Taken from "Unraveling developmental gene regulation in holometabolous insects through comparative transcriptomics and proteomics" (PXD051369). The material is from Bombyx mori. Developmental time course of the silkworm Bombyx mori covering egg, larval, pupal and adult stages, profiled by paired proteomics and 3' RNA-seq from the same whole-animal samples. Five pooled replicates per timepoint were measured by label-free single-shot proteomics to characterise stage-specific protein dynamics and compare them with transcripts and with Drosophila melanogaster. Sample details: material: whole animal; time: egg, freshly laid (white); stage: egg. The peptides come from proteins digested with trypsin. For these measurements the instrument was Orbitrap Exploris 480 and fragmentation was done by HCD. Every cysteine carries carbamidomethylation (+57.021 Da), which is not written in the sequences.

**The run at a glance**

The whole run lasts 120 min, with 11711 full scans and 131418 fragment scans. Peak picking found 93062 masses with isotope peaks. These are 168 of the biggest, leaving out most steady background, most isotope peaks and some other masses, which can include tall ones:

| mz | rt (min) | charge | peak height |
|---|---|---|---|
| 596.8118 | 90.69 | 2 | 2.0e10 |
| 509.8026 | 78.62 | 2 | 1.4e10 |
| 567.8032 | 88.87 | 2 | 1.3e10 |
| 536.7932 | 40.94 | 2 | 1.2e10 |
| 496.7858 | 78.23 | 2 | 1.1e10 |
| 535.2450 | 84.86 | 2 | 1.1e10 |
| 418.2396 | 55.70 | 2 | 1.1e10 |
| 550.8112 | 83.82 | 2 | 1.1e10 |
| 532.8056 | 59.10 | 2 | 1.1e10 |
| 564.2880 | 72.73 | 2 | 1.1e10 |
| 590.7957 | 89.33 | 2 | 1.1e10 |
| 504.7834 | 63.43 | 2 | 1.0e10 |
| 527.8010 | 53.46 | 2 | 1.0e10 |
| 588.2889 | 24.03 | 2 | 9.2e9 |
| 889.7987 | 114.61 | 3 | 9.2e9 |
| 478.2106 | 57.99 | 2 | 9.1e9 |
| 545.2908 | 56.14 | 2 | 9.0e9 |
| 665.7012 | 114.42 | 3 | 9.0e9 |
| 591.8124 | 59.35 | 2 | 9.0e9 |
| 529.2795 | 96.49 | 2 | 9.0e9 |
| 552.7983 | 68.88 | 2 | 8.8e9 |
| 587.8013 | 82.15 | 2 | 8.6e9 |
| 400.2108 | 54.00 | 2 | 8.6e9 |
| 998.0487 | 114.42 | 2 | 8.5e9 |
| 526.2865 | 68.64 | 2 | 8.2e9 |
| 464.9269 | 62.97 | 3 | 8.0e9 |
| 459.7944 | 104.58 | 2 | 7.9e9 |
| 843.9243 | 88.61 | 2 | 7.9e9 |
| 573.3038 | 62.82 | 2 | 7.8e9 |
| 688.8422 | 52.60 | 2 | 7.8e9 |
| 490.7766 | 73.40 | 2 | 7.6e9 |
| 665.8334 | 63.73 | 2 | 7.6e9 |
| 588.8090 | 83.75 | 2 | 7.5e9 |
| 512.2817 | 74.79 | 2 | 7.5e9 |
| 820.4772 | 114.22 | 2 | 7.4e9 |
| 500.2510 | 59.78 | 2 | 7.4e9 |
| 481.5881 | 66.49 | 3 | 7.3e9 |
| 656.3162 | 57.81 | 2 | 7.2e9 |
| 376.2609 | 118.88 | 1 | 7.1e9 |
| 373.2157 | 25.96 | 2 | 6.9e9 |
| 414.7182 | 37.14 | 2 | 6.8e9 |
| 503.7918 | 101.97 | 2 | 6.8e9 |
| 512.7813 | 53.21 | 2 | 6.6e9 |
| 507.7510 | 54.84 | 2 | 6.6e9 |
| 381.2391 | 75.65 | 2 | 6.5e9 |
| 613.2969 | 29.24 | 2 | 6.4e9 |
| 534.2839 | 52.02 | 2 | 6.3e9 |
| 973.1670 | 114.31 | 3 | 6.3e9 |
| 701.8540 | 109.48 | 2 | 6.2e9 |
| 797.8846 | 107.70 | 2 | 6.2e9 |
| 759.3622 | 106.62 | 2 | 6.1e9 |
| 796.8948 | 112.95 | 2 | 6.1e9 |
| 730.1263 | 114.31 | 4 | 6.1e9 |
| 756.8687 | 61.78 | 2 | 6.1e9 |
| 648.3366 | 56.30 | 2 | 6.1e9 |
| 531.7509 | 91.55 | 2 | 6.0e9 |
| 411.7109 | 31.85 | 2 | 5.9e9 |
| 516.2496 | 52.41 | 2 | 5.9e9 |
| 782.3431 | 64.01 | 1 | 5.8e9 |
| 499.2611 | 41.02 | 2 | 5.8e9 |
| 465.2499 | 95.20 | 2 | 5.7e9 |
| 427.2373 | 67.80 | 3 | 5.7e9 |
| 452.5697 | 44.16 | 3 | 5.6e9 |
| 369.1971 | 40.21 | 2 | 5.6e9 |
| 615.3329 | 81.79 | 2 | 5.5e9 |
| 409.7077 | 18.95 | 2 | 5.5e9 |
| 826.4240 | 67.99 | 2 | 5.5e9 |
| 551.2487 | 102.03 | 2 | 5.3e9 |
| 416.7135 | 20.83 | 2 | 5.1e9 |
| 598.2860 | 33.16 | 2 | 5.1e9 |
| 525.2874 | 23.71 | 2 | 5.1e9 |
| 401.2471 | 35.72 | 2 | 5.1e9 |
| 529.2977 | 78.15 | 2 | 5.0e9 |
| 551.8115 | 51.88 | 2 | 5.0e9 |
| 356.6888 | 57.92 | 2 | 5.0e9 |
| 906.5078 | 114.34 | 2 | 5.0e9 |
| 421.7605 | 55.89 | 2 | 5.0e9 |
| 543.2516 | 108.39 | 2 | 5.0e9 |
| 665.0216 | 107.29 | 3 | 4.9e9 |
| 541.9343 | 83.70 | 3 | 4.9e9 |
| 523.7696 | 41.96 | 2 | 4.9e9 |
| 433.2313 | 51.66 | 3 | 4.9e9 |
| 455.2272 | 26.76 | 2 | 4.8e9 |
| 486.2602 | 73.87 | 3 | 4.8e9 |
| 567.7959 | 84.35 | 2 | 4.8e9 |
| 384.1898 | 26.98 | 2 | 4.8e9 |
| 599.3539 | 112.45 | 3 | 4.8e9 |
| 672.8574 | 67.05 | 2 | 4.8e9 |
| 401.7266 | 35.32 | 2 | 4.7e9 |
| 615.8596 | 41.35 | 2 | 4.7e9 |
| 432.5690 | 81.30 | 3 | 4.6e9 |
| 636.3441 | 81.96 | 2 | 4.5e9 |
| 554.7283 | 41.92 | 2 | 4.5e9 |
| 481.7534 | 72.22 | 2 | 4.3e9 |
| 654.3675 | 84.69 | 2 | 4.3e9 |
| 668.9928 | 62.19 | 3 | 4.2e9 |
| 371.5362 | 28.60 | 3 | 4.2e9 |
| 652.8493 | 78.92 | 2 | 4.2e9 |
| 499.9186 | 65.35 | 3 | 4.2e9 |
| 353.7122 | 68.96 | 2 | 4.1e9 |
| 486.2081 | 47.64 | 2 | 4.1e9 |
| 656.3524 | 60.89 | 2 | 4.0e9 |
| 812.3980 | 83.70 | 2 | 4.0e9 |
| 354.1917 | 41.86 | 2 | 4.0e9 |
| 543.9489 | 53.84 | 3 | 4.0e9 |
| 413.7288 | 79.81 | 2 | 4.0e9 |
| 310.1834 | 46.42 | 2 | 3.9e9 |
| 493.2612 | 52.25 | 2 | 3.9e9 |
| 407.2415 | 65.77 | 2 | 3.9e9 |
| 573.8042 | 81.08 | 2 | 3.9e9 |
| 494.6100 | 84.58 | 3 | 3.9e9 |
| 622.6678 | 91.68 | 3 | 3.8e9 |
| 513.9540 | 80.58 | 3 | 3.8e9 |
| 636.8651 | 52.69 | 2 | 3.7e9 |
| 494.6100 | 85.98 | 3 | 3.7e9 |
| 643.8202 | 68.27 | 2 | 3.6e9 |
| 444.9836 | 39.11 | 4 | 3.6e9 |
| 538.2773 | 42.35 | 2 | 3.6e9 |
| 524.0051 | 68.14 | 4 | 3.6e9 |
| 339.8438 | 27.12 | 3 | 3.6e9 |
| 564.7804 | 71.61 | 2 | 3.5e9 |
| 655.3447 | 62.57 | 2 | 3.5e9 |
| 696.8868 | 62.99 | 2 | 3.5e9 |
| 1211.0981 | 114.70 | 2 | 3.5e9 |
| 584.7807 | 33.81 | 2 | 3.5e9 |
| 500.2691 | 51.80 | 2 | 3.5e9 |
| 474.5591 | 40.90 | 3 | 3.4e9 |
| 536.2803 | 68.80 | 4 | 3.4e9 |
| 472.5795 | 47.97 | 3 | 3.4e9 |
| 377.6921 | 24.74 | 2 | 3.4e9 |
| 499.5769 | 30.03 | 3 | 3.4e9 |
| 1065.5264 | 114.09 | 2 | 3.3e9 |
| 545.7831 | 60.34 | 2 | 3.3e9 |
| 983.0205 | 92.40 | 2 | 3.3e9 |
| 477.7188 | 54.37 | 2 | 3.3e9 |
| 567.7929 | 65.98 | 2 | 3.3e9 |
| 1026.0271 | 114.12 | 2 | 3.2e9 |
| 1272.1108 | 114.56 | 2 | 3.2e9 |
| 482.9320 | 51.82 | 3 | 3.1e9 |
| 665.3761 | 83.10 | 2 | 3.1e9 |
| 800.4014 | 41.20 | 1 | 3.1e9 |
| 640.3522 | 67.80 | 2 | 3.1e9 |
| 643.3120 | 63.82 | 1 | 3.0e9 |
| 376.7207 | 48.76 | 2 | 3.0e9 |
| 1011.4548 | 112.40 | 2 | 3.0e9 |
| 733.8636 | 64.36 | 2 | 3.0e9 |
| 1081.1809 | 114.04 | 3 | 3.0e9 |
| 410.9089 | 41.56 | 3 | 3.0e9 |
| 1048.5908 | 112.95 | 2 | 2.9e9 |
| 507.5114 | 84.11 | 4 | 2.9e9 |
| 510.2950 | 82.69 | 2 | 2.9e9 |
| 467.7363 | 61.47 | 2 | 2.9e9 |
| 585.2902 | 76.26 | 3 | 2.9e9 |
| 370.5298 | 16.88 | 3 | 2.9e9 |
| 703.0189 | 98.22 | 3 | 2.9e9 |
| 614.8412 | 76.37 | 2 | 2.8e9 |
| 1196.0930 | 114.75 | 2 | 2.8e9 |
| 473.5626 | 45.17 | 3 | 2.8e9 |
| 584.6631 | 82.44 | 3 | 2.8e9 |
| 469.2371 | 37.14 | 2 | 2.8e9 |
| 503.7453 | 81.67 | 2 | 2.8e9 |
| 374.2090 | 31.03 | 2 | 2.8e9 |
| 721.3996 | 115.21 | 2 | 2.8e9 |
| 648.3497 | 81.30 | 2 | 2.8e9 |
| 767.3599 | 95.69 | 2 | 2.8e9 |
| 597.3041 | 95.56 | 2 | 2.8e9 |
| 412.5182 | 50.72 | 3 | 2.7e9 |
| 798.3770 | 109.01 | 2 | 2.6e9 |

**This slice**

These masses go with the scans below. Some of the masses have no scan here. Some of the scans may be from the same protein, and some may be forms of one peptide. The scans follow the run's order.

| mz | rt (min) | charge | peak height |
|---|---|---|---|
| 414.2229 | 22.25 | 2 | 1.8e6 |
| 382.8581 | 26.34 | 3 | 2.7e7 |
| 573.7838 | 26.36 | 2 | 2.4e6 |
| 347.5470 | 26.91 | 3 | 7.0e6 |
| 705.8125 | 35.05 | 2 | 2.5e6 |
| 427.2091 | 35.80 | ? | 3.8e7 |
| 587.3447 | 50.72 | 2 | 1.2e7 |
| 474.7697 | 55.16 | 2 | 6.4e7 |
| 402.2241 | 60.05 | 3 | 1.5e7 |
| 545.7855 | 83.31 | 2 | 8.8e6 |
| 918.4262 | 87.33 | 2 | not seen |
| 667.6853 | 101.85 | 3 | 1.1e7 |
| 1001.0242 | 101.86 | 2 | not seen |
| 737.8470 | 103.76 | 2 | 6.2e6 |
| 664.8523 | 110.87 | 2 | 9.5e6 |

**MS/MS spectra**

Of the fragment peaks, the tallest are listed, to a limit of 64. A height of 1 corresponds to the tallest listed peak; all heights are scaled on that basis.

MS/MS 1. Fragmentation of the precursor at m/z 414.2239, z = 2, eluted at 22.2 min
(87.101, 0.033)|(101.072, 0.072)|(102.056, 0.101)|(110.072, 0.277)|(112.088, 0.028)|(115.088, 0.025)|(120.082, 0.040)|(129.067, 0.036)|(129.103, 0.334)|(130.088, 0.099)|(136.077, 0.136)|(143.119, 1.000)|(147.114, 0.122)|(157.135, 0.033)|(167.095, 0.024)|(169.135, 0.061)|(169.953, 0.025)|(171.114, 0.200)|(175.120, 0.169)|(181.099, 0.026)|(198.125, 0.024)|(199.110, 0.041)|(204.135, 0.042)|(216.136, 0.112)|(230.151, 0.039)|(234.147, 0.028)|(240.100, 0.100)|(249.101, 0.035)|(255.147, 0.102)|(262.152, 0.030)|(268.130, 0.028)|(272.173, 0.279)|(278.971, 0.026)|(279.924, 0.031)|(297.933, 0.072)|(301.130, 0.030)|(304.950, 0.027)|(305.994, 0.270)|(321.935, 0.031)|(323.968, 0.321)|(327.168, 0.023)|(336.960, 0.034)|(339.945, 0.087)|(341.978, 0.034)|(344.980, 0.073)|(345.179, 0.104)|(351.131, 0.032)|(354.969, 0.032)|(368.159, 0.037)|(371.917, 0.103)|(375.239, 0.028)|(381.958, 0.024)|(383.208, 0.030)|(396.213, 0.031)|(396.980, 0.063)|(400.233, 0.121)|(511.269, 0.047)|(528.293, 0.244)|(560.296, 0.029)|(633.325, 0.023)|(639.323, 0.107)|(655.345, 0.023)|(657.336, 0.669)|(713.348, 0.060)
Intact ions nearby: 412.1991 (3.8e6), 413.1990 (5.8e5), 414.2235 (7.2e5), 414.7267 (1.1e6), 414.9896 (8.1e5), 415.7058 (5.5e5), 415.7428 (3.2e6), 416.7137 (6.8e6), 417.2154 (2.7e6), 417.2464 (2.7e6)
What each peak is: {"143.119": "a2+", "657.336": "y5+", "272.173": "y2+", "528.293": "y4+", "171.114": "b2+", "175.120": "y1+", "400.233": "y3+", "639.323": "y5-H2O+", "255.147": "y2-NH3+", "102.056": "Imm-E", "101.072": "Imm-Q", "511.269": "y4-NH3+", "383.208": "y3-NH3+", "112.088": "Imm-R-NH3"}
Candidate: GIEQQPR - high
From: Ecdysone oxidase (EO, H6AGY0)

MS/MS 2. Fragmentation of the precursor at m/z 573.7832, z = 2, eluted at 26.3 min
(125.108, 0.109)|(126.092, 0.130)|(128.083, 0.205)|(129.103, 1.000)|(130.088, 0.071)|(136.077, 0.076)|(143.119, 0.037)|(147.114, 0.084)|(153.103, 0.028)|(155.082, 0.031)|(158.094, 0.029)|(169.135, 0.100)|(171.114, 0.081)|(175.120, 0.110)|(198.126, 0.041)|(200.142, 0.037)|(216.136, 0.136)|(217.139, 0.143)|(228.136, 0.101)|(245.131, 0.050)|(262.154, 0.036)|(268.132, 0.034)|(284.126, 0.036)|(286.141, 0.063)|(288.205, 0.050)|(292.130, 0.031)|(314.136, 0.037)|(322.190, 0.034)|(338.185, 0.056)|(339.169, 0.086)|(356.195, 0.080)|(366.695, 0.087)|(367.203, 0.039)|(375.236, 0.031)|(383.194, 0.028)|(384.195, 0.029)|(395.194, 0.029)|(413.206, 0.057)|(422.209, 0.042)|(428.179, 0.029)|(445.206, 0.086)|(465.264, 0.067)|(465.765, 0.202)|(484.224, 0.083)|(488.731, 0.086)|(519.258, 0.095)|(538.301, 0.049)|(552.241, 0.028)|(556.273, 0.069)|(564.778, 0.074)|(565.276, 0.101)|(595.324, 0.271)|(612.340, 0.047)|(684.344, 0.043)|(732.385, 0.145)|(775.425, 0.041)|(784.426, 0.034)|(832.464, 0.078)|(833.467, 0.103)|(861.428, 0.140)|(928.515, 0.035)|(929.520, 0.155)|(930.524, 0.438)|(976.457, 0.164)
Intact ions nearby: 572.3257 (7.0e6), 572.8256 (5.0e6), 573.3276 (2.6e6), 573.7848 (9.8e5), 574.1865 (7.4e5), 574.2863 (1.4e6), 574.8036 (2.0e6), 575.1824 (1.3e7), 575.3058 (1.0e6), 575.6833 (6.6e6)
What each peak is: {"595.324": "y5+", "976.457": "y8+", "732.385": "y6+", "175.120": "y1+", "565.276": "precursor-NH3++", "366.695": "y6++", "488.731": "y8++", "171.114": "b2+", "136.077": "Imm-Y", "564.778": "precursor-H2O++", "538.301": "y4+", "143.119": "a2+", "262.154": "y2+", "375.236": "y3+", "158.094": "y1-NH3+", "552.241": "b5+", "153.103": "b2-H2O+"}
Candidate: GLEDHGYLSR - low / GLEHDGYLSR - very low
The peaks leave doubt about the order of one residue pair.

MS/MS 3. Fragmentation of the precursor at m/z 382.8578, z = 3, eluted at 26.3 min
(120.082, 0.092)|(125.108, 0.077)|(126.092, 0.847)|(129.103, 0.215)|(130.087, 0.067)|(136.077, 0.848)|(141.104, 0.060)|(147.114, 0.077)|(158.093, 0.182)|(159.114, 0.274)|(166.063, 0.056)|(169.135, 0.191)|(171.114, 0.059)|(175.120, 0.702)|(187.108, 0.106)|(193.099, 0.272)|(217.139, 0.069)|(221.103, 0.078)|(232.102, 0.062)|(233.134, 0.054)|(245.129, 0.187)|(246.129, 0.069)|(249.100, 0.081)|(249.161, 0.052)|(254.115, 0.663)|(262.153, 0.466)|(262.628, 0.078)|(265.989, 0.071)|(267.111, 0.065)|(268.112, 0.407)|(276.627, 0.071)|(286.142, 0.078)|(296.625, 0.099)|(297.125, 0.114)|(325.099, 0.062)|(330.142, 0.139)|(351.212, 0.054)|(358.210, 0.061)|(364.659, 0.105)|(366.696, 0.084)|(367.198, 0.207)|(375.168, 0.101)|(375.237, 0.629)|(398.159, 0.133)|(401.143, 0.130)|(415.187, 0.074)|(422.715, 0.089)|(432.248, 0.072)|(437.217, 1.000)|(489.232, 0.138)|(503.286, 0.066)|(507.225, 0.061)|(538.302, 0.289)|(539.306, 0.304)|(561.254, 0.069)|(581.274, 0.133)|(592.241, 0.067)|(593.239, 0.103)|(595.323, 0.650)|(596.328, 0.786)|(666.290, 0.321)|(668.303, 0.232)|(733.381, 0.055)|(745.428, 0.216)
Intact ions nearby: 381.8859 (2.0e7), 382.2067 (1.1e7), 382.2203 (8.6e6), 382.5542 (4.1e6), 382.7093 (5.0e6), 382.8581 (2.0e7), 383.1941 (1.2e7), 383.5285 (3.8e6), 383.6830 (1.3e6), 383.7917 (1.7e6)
What each peak is: {"437.217": "b4+", "136.077": "Imm-Y", "175.120": "y1+", "595.323": "y5+", "375.237": "y3+", "262.153": "y2+", "538.302": "y4+", "245.129": "y2-NH3+", "158.093": "y1-NH3+", "276.627": "b5++", "358.210": "y3-NH3+", "171.114": "b2+"}
Candidate: GLEHDGYLSR - high
From: G1/S-specific cyclin-D3 (A0A8R2AU87)

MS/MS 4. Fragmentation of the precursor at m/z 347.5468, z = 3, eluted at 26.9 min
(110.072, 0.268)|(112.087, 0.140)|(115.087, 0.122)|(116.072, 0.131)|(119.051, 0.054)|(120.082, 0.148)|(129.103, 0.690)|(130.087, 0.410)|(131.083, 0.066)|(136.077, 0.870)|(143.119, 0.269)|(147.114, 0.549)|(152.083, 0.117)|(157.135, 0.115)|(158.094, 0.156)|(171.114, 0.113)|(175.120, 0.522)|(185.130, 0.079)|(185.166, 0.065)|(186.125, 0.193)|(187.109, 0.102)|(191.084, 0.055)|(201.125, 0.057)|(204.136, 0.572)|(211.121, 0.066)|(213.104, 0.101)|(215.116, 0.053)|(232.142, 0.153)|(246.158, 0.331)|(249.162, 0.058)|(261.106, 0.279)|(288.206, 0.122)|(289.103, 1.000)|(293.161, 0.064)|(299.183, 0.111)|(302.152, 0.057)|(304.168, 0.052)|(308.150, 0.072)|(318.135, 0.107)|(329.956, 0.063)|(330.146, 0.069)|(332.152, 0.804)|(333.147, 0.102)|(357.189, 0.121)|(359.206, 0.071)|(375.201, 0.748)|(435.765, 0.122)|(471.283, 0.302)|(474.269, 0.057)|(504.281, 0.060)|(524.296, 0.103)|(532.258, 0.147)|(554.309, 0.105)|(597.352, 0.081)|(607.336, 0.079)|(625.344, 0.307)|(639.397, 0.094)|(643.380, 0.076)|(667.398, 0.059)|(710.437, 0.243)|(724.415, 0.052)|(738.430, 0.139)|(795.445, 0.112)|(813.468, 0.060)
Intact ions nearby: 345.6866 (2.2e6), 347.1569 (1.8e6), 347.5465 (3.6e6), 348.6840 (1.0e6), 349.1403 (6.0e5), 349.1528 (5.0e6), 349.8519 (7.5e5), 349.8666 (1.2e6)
What each peak is: {"129.103": "y1-H2O+", "204.136": "y2+", "147.114": "y1+", "130.087": "y1-NH3+", "471.283": "y9++", "143.119": "a2+", "186.125": "y2-H2O+", "112.087": "Imm-R-NH3", "435.765": "y8++", "171.114": "b2+", "299.183": "int(AAR)", "187.109": "y2-NH3+", "643.380": "y6+", "201.125": "y4-NH3++", "724.415": "b7+"}
Candidate: VAARPQTIGK - high
From: Microtubule-associated protein RP/EB family member 1 (693103, A0A8R2DNP2)

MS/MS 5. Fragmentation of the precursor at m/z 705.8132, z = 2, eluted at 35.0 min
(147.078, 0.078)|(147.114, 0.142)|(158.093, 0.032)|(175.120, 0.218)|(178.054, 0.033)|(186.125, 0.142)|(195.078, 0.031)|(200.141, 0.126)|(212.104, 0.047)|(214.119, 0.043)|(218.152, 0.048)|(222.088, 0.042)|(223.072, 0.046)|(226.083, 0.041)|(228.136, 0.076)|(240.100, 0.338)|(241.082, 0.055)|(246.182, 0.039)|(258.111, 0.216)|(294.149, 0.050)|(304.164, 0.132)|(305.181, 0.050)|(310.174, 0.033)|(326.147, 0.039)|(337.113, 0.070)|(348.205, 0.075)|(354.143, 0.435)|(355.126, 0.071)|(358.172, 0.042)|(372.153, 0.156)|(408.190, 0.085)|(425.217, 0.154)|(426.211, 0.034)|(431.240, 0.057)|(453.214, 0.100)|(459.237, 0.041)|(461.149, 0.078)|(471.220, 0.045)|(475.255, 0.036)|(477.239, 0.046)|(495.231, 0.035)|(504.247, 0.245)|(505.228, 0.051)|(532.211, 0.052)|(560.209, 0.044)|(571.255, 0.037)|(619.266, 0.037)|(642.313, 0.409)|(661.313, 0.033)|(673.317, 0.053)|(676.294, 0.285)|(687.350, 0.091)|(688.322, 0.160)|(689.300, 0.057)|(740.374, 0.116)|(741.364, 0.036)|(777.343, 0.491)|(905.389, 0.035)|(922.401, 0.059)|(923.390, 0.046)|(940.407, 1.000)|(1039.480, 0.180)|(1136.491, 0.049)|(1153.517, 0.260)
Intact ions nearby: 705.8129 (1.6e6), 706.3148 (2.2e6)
What each peak is: {"940.407": "y8+", "777.343": "y7+", "354.143": "b3-H2O+", "240.100": "b2-H2O+", "676.294": "y6+", "1153.517": "y10+", "504.247": "y4+", "175.120": "y1+", "258.111": "b2+", "1039.480": "y9+", "372.153": "b3+", "186.125": "int(NV-CO)", "304.164": "y2+", "453.214": "b4-H2O+", "355.126": "b3-NH3+", "922.401": "y8-H2O+", "241.082": "b2-NH3+", "1136.491": "y10-NH3+", "923.390": "y8-NH3+", "471.220": "b4+", "214.119": "int(NV)", "619.266": "y5+", "158.093": "y1-NH3+"}
Candidate: EQNVYTGDAEER - high
From: Myeloid leukemia factor (A0A8R2M4X6)

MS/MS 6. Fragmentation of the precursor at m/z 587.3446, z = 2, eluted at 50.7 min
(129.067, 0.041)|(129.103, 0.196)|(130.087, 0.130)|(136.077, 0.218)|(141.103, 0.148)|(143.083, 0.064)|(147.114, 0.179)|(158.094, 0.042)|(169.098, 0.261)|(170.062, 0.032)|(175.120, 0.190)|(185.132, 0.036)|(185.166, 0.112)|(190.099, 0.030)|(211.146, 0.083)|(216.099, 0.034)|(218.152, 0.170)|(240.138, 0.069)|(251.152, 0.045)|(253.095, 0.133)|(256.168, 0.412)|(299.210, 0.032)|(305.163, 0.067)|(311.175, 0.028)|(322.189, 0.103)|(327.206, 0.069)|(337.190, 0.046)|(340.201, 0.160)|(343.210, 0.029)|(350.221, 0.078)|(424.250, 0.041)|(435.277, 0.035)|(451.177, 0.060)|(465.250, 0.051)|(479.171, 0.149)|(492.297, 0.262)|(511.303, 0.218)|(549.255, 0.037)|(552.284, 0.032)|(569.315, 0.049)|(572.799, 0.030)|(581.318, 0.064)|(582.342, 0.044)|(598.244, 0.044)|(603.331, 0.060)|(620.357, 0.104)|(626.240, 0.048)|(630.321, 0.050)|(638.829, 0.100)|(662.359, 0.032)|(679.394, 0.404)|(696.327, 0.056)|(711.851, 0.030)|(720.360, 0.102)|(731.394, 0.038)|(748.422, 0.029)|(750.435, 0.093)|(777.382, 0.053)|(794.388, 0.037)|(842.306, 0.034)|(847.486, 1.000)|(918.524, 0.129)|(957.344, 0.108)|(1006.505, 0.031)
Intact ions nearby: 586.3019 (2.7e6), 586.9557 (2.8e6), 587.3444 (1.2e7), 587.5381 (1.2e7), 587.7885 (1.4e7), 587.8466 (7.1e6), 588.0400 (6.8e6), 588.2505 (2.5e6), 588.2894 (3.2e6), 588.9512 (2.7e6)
What each peak is: {"847.486": "y9+", "256.168": "b3+", "679.394": "y7+", "169.098": "int(AP)", "511.303": "y5+", "175.120": "y1+", "340.201": "y7++", "141.103": "int(AP-CO)", "918.524": "y10+", "750.435": "y8+", "240.138": "int(APA)", "327.206": "b4+", "143.083": "b2+", "337.190": "int(APAP)", "582.342": "y6+", "158.094": "y1-NH3+", "424.250": "y9++", "185.132": "int(AI)", "299.210": "a4+", "343.210": "y3+"}
Candidate: AAIAPAPAPAPAR - high
From: Myeloid leukemia factor (A0A8R2M4X6)
Further peaks fit a co-eluting peptide: VIHDSQNNYDREQQQGLFR/4 at m/z 587.54, with y2+ 322.189, b3+ 350.221, y3+ 435.277, b4+ 465.250, y4+ 492.297, b5+ 552.284, y5+ 620.357, b7+ 794.388

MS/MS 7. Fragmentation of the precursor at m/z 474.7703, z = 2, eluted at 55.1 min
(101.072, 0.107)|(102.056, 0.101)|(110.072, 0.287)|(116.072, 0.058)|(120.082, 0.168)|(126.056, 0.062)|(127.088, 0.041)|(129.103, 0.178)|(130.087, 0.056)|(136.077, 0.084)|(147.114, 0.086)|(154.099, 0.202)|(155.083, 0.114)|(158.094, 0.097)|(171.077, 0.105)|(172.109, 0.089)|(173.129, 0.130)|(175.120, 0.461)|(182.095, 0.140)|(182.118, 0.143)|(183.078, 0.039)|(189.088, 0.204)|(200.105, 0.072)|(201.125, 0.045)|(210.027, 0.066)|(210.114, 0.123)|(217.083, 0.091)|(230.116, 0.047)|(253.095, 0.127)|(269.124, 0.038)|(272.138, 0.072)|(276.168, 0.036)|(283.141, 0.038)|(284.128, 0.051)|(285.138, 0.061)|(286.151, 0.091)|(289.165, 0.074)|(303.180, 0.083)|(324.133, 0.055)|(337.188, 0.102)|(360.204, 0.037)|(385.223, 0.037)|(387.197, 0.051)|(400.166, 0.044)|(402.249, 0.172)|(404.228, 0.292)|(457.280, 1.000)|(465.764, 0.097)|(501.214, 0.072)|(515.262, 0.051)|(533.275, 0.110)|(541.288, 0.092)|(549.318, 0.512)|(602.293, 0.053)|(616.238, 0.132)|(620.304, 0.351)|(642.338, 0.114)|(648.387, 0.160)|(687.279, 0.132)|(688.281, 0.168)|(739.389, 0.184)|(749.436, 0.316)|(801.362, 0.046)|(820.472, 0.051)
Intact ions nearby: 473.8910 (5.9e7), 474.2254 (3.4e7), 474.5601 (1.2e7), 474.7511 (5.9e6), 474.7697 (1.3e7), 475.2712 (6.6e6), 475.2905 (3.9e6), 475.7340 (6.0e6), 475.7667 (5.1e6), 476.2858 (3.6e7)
What each peak is: {"549.318": "y4+", "175.120": "y1+", "749.436": "y6+", "402.249": "y3+", "120.082": "Imm-F", "648.387": "y5+", "182.095": "b2-H2O+", "101.072": "a1+", "158.094": "y1-NH3+", "465.764": "precursor-H2O++", "172.109": "a2+", "289.165": "y2+", "200.105": "b2+", "272.138": "y2-NH3+", "284.128": "b3-NH3+", "820.472": "y7+", "183.078": "b2-NH3+", "283.141": "b3-H2O+", "385.223": "y3-NH3+"}
Candidate: QATVFLNR - high
From: Small ribosomal subunit protein uS17 (S11, Q66SW3)

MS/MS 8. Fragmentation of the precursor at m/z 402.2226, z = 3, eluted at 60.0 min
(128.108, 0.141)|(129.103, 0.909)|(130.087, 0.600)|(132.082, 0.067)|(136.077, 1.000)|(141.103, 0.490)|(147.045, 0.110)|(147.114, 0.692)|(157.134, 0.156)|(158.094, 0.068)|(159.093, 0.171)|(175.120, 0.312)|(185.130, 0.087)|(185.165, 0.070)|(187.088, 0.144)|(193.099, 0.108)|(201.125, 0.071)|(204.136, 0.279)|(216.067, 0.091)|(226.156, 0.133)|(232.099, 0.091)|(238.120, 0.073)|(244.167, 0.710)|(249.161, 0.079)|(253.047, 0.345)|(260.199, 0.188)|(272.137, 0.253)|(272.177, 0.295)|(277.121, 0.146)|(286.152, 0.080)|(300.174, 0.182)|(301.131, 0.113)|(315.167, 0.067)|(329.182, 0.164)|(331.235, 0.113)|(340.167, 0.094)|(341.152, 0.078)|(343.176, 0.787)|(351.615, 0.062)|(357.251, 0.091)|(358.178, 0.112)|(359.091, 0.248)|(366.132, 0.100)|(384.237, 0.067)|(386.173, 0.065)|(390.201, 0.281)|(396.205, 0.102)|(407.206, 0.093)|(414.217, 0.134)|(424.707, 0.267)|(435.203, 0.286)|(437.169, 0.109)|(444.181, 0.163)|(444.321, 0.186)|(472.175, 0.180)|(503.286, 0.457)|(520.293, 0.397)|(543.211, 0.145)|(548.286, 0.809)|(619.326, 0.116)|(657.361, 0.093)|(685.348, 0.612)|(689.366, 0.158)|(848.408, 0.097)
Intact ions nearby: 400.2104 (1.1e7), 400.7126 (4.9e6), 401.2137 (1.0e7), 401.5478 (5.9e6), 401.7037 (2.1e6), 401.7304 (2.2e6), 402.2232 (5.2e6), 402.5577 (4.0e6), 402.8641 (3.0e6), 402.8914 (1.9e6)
What each peak is: {"136.077": "Imm-Y", "129.103": "y1-H2O+", "548.286": "b4+", "343.176": "b5++", "244.167": "y2+", "147.114": "y1+", "685.348": "b5+", "130.087": "y1-NH3+", "503.286": "y4-NH3+", "520.293": "a4+", "435.203": "b3+", "424.707": "b6++", "272.137": "b2+", "414.217": "int(YLH)", "226.156": "y2-H2O+", "301.131": "int(HY)", "848.408": "b6+", "407.206": "a3+", "357.251": "y3+"}
Candidate: RDYLHYLPK - high
From: Small ribosomal subunit protein uS17 (S11, Q66SW3)

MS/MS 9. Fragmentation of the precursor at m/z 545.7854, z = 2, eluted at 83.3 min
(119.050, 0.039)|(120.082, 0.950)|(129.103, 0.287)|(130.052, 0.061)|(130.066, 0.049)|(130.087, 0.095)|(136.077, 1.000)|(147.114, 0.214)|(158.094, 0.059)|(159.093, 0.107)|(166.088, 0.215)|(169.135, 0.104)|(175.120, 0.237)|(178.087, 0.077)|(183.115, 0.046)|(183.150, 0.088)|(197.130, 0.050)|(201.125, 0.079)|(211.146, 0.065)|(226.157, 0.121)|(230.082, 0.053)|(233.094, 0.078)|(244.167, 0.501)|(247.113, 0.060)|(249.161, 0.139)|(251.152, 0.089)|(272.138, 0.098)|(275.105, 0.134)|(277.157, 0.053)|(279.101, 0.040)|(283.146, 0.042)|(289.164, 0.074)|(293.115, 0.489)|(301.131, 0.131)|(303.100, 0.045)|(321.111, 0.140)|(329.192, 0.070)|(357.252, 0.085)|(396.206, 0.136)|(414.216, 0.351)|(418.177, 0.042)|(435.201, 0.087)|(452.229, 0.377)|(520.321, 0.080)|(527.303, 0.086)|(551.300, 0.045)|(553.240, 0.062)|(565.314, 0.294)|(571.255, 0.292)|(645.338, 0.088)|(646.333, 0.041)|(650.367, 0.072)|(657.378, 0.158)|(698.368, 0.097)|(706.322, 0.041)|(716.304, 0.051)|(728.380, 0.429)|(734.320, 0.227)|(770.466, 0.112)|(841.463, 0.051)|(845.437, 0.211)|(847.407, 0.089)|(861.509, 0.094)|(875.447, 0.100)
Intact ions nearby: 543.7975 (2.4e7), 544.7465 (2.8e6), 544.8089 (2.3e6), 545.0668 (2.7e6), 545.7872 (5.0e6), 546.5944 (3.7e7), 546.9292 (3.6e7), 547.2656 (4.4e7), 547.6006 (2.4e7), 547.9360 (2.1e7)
Relative to scan 8, this peptide measures about 114.09 Da lighter. The peaks in common include that scan's y1+, y2+ and y3+. Shifted by that mass: scan 8's b3+ to 321.111 (b2+ here), b5+ to 571.255 (b4+ here), b6+ to 734.320 (b5+ here).
What each peak is: {"136.077": "Imm-Y", "244.167": "y2+", "293.115": "a2+", "414.216": "int(YLH)", "571.255": "b4+", "129.103": "y1-H2O+", "734.320": "b5+", "147.114": "y1+", "657.378": "y5+", "321.111": "b2+", "226.157": "y2-H2O+", "770.466": "y6+", "130.087": "y1-NH3+", "847.407": "b6+", "527.303": "int(LHYL)", "357.252": "y3+", "520.321": "y4+", "329.192": "y5++", "553.240": "b4-H2O+", "130.052": "a1+", "716.304": "b5-H2O+", "303.100": "b2-H2O+", "706.322": "a5+"}
Candidate: [Acetyl]-DYLHYLPK - low
From: Small ribosomal subunit protein uS17 (S11, Q66SW3), if the peptide is right

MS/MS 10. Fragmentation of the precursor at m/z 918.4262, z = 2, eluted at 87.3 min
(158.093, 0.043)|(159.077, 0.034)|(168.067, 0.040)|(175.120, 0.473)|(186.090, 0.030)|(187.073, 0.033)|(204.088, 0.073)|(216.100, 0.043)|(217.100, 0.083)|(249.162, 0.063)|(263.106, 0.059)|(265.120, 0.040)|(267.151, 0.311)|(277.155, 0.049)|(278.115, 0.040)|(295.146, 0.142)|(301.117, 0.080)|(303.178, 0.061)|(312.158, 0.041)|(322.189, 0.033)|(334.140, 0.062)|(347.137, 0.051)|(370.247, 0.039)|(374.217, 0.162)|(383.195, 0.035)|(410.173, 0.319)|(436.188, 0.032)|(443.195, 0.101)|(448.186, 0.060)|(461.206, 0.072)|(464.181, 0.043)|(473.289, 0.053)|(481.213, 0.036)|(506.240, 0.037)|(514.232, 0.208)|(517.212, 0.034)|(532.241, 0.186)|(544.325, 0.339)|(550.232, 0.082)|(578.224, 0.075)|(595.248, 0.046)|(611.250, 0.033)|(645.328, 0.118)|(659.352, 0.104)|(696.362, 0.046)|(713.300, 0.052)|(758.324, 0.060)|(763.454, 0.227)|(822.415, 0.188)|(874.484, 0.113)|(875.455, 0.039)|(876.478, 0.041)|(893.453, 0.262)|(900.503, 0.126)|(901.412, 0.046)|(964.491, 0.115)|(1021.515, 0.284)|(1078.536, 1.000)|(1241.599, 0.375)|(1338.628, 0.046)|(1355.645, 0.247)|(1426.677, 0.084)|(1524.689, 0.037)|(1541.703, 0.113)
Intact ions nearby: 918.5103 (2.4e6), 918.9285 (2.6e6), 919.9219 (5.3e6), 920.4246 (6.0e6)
What each peak is: {"1078.536": "y11+", "175.120": "y1+", "1241.599": "y12+", "544.325": "y5+", "410.173": "b3+", "267.151": "a2+", "1021.515": "y10+", "893.453": "y8+", "1355.645": "y13+", "822.415": "y7+", "374.217": "y3+", "295.146": "b2+", "964.491": "y9+", "1541.703": "y15+", "659.352": "y6+", "1426.677": "y14+", "301.117": "int(DAN)", "578.224": "b5-NH3+", "334.140": "int(FDA)", "303.178": "y2+", "758.324": "b6+", "448.186": "int(FDAN)", "263.106": "int(FD)", "473.289": "y4+", "1338.628": "y13-NH3+", "158.093": "y1-NH3+", "464.181": "int(DANY)", "278.115": "int(NY)", "1524.689": "y15-NH3+", "481.213": "b4+", "159.077": "int(DA-CO)", "187.073": "int(DA)", "186.090": "int(AN)"}
Candidate: FFDANYGGAAYDAVAQR - high
From: Microtubule-associated protein RP/EB family member 1 (693103, A0A8R2DNP2)

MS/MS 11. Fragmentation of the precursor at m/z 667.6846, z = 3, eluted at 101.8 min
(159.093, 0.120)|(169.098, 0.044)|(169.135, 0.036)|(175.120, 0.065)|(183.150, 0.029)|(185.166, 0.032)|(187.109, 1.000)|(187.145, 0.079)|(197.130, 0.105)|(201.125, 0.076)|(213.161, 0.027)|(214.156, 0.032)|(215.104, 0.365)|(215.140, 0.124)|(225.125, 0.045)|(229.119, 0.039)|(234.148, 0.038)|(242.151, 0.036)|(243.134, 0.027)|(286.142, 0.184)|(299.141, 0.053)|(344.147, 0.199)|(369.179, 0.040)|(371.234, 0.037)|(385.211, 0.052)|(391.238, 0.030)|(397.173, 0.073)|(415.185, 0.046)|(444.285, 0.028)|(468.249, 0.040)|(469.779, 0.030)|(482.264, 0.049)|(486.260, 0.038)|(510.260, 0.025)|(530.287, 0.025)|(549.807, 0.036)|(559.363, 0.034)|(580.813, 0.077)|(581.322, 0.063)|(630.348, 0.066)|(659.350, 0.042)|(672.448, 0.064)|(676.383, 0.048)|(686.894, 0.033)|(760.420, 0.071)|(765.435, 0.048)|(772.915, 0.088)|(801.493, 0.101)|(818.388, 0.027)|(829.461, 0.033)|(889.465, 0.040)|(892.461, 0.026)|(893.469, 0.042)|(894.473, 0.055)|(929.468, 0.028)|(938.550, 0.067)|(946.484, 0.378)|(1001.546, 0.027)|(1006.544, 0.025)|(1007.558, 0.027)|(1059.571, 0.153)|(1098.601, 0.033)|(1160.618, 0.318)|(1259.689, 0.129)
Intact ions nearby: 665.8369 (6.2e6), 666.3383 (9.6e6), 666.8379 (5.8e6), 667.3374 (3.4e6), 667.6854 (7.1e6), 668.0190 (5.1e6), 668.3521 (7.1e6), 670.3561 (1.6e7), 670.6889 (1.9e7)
What each peak is: {"187.109": "a2+", "946.484": "y8+", "215.104": "b2+", "1160.618": "y10+", "344.147": "b3+", "286.142": "int(IGD)", "1059.571": "y9+", "1259.689": "y11+", "215.140": "int(TI)", "197.130": "int(TI-H2O)", "772.915": "y14++", "187.145": "int(TI-CO)", "580.813": "y10++", "201.125": "int(VT)", "760.420": "y6+", "630.348": "y11++", "385.211": "int(GDIV)", "415.185": "int(EIGD)", "225.125": "int(EI-H2O)", "889.465": "y7+", "229.119": "int(VE)", "234.148": "y2+", "371.234": "int(VTIG)", "829.461": "y15++", "686.894": "y12++", "185.166": "int(IV-CO)", "444.285": "y4+", "213.161": "int(IV)", "243.134": "int(EI)", "530.287": "y9++"}
Candidate: DVEIGDIVTIGECRPLSK - high
From: Small ribosomal subunit protein uS17 (S11, Q66SW3)

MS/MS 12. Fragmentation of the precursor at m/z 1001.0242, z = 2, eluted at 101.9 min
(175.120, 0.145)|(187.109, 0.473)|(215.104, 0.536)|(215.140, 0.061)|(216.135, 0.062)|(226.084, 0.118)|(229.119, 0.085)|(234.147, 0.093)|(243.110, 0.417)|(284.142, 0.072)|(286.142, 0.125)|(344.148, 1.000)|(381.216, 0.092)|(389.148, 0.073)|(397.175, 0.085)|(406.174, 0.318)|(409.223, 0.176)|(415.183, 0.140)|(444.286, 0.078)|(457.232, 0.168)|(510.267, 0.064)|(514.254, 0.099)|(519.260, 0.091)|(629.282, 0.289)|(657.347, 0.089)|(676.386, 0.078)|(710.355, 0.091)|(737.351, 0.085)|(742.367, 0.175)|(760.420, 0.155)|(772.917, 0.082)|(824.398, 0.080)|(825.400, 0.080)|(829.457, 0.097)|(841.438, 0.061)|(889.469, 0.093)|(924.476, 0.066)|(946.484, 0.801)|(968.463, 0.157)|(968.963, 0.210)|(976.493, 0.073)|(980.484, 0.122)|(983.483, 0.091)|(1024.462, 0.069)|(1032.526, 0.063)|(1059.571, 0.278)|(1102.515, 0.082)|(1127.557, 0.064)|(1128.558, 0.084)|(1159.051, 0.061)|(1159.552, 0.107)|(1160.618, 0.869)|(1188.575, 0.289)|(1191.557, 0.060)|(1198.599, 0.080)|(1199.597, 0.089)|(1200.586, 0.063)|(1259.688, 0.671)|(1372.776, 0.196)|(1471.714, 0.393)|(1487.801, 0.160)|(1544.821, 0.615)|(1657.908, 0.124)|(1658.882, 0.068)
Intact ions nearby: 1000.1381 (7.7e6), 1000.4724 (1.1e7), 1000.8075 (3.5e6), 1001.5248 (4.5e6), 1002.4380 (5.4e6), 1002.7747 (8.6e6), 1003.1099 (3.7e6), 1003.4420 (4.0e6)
The same neutral mass as scan 11, in a different charge state and at about the same time. The peaks in common include scan 11's y6+, y7+, y8+, y9+, y10+, y11+, y14++ and y15++.
What each peak is: {"344.148": "b3+", "1160.618": "y10+", "946.484": "y8+", "1259.688": "y11+", "1544.821": "y14+", "215.104": "b2+", "187.109": "a2+", "629.282": "b6+", "1059.571": "y9+", "1372.776": "y12+", "742.367": "b7+", "457.232": "b4+", "1487.801": "y13+", "760.420": "y6+", "415.183": "int(EIGD)", "286.142": "int(IGD)", "1657.908": "y15+", "514.254": "b5+", "829.457": "y15++", "234.147": "y2+", "889.469": "y7+", "229.119": "int(VE)", "772.917": "y14++", "444.286": "y4+", "924.476": "b9-H2O+", "216.135": "y2-H2O+", "841.438": "b8+", "215.140": "int(TI)"}
Candidate: DVEIGDIVTIGECRPLSK - high
From: Small ribosomal subunit protein uS17 (S11, Q66SW3)

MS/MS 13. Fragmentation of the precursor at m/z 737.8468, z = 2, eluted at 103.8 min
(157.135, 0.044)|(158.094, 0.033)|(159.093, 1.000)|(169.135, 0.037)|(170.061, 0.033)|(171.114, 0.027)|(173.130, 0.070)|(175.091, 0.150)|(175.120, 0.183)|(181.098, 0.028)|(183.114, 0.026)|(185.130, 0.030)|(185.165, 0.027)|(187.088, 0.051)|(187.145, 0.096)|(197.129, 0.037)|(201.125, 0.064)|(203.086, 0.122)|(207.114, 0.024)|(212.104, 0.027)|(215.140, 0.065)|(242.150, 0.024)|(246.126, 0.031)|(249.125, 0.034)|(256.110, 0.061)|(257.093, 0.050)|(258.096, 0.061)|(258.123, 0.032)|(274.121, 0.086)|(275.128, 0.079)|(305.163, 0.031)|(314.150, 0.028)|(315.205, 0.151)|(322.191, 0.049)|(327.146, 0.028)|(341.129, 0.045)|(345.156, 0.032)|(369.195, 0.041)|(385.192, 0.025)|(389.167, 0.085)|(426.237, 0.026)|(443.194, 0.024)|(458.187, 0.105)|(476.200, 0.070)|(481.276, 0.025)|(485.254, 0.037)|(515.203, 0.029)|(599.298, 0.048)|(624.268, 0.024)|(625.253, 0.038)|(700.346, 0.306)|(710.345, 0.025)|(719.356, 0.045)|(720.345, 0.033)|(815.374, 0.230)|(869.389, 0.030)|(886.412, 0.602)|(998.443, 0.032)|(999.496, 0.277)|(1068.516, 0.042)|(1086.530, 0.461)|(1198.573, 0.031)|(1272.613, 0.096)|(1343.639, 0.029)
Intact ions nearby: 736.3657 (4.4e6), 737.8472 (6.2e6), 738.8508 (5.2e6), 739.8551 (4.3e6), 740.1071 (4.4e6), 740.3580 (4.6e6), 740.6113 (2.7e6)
What each peak is: {"159.093": "Imm-W", "886.412": "y7+", "1086.530": "y9+", "700.346": "y5+", "999.496": "y8+", "815.374": "y6+", "175.120": "y1+", "175.091": "a2+", "203.086": "b2+", "458.187": "b4-H2O+", "1272.613": "y10+", "274.121": "int(WS)", "389.167": "b3+", "476.200": "b4+", "173.130": "int(SI-CO)", "201.125": "int(SI)", "256.110": "int(WS-H2O)", "322.191": "y2+", "599.298": "y4+", "157.135": "int(IA-CO)", "1068.516": "y9-H2O+", "485.254": "y3+", "158.094": "y1-NH3+", "258.123": "int(AW)", "345.156": "int(AWS)", "305.163": "y2-NH3+", "246.126": "int(WS-CO)", "185.130": "int(IA)", "869.389": "y7-NH3+", "1343.639": "y11+", "327.146": "int(AWS-H2O)", "183.114": "int(SI-H2O)"}
Candidate: MAWSIADTNYFR - high
From: Ecdysone oxidase (EO, H6AGY0)

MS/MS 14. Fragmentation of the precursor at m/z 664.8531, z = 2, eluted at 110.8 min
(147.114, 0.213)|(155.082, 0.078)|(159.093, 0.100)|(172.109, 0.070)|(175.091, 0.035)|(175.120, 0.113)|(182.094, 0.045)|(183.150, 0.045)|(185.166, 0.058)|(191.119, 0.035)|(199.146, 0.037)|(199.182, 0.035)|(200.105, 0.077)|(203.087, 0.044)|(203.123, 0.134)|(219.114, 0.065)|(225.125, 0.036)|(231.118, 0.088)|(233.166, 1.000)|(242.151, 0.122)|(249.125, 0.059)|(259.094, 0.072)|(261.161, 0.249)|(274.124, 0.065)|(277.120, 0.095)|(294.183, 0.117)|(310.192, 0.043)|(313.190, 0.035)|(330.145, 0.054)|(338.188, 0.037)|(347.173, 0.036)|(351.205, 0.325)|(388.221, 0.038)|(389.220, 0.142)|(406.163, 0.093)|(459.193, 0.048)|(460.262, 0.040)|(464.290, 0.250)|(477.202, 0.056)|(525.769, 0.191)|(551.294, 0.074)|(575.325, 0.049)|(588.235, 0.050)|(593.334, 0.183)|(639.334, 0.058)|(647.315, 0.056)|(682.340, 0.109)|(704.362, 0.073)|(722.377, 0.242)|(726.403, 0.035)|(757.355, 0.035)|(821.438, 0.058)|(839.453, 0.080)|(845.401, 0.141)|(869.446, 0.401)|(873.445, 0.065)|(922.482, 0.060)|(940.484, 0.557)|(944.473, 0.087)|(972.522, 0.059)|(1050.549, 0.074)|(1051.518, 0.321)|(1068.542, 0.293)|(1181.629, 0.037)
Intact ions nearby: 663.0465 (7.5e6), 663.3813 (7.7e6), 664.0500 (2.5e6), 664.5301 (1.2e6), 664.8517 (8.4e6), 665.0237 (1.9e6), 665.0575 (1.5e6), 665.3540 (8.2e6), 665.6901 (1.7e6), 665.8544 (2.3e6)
What each peak is: {"233.166": "a2+", "940.484": "y8+", "869.446": "y7+", "351.205": "y3+", "1051.518": "y9-NH3+", "1068.542": "y9+", "464.290": "y4+", "261.161": "b2+", "722.377": "y6+", "147.114": "y1+", "525.769": "y9-H2O++", "593.334": "y5+", "389.220": "b3+", "242.151": "int(LQ)", "294.183": "y2+", "277.120": "int(FE)", "406.163": "int(FEE)", "200.105": "int(QA)", "704.362": "y6-H2O+", "259.094": "int(EE)", "172.109": "int(QA-CO)", "219.114": "int(AF)", "922.482": "y8-H2O+", "249.125": "int(FE-CO)", "477.202": "int(AFEE)", "575.325": "y5-H2O+", "460.262": "b4+", "1181.629": "y10+", "347.173": "int(QAF)", "191.119": "int(AF-CO)", "313.190": "int(LQA)"}
Candidate: FLQAFEELGFK - high
From: Ecdysone oxidase (EO, H6AGY0)

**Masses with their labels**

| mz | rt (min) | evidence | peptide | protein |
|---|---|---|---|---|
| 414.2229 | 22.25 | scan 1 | GIEQQPR | EO |
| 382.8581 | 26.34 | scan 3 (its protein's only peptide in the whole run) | GLEHDGYLSR | G1/S-specific cyclin-D3 (A0A8R2AU87) (rests on one peptide) |
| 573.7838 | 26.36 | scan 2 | GLEDHGYLSR (uncertain) | - |
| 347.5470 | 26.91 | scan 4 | VAARPQTIGK | Microtubule-associated protein RP/EB family member 1 (A0A8R2DNP2) |
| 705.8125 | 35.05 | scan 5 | EQNVYTGDAEER | Myeloid leukemia factor (A0A8R2M4X6) |
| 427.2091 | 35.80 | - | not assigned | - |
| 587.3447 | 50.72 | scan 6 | AAIAPAPAPAPAR | Myeloid leukemia factor (A0A8R2M4X6) |
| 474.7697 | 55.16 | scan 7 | QATVFLNR | S11 |
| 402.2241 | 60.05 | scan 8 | RDYLHYLPK | S11 |
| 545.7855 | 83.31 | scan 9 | [Acetyl]-DYLHYLPK (uncertain) | S11, if the peptide is right |
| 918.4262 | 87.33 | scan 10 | FFDANYGGAAYDAVAQR | Microtubule-associated protein RP/EB family member 1 (A0A8R2DNP2) |
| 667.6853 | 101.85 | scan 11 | DVEIGDIVTIGECRPLSK | S11 |
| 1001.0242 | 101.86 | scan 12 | DVEIGDIVTIGECRPLSK | S11 |
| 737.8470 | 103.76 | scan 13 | MAWSIADTNYFR | EO |
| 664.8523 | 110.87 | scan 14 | FLQAFEELGFK | EO |

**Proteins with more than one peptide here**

- Scans 1, 13 and 14: 3 peptides of Ecdysone oxidase (EO, H6AGY0). These scans cover residues 120-126, 211-221 and 490-501 of its 668 residues.
- Scans 4 and 10: 2 peptides of Microtubule-associated protein RP/EB family member 1 (693103, A0A8R2DNP2). These scans cover residues 114-130 and 158-167 of its 278 residues.
- Scans 5 and 6: 2 peptides of Myeloid leukemia factor (A0A8R2M4X6). These scans cover residues 151-162 and 193-205 of its 271 residues.
- Scans 7, 8, 11 and 12: 3 peptides of Small ribosomal subunit protein uS17 (S11, Q66SW3). These scans cover residues 12-19, 84-92 and 113-130 of its 152 residues. Scan 9 may belong here too.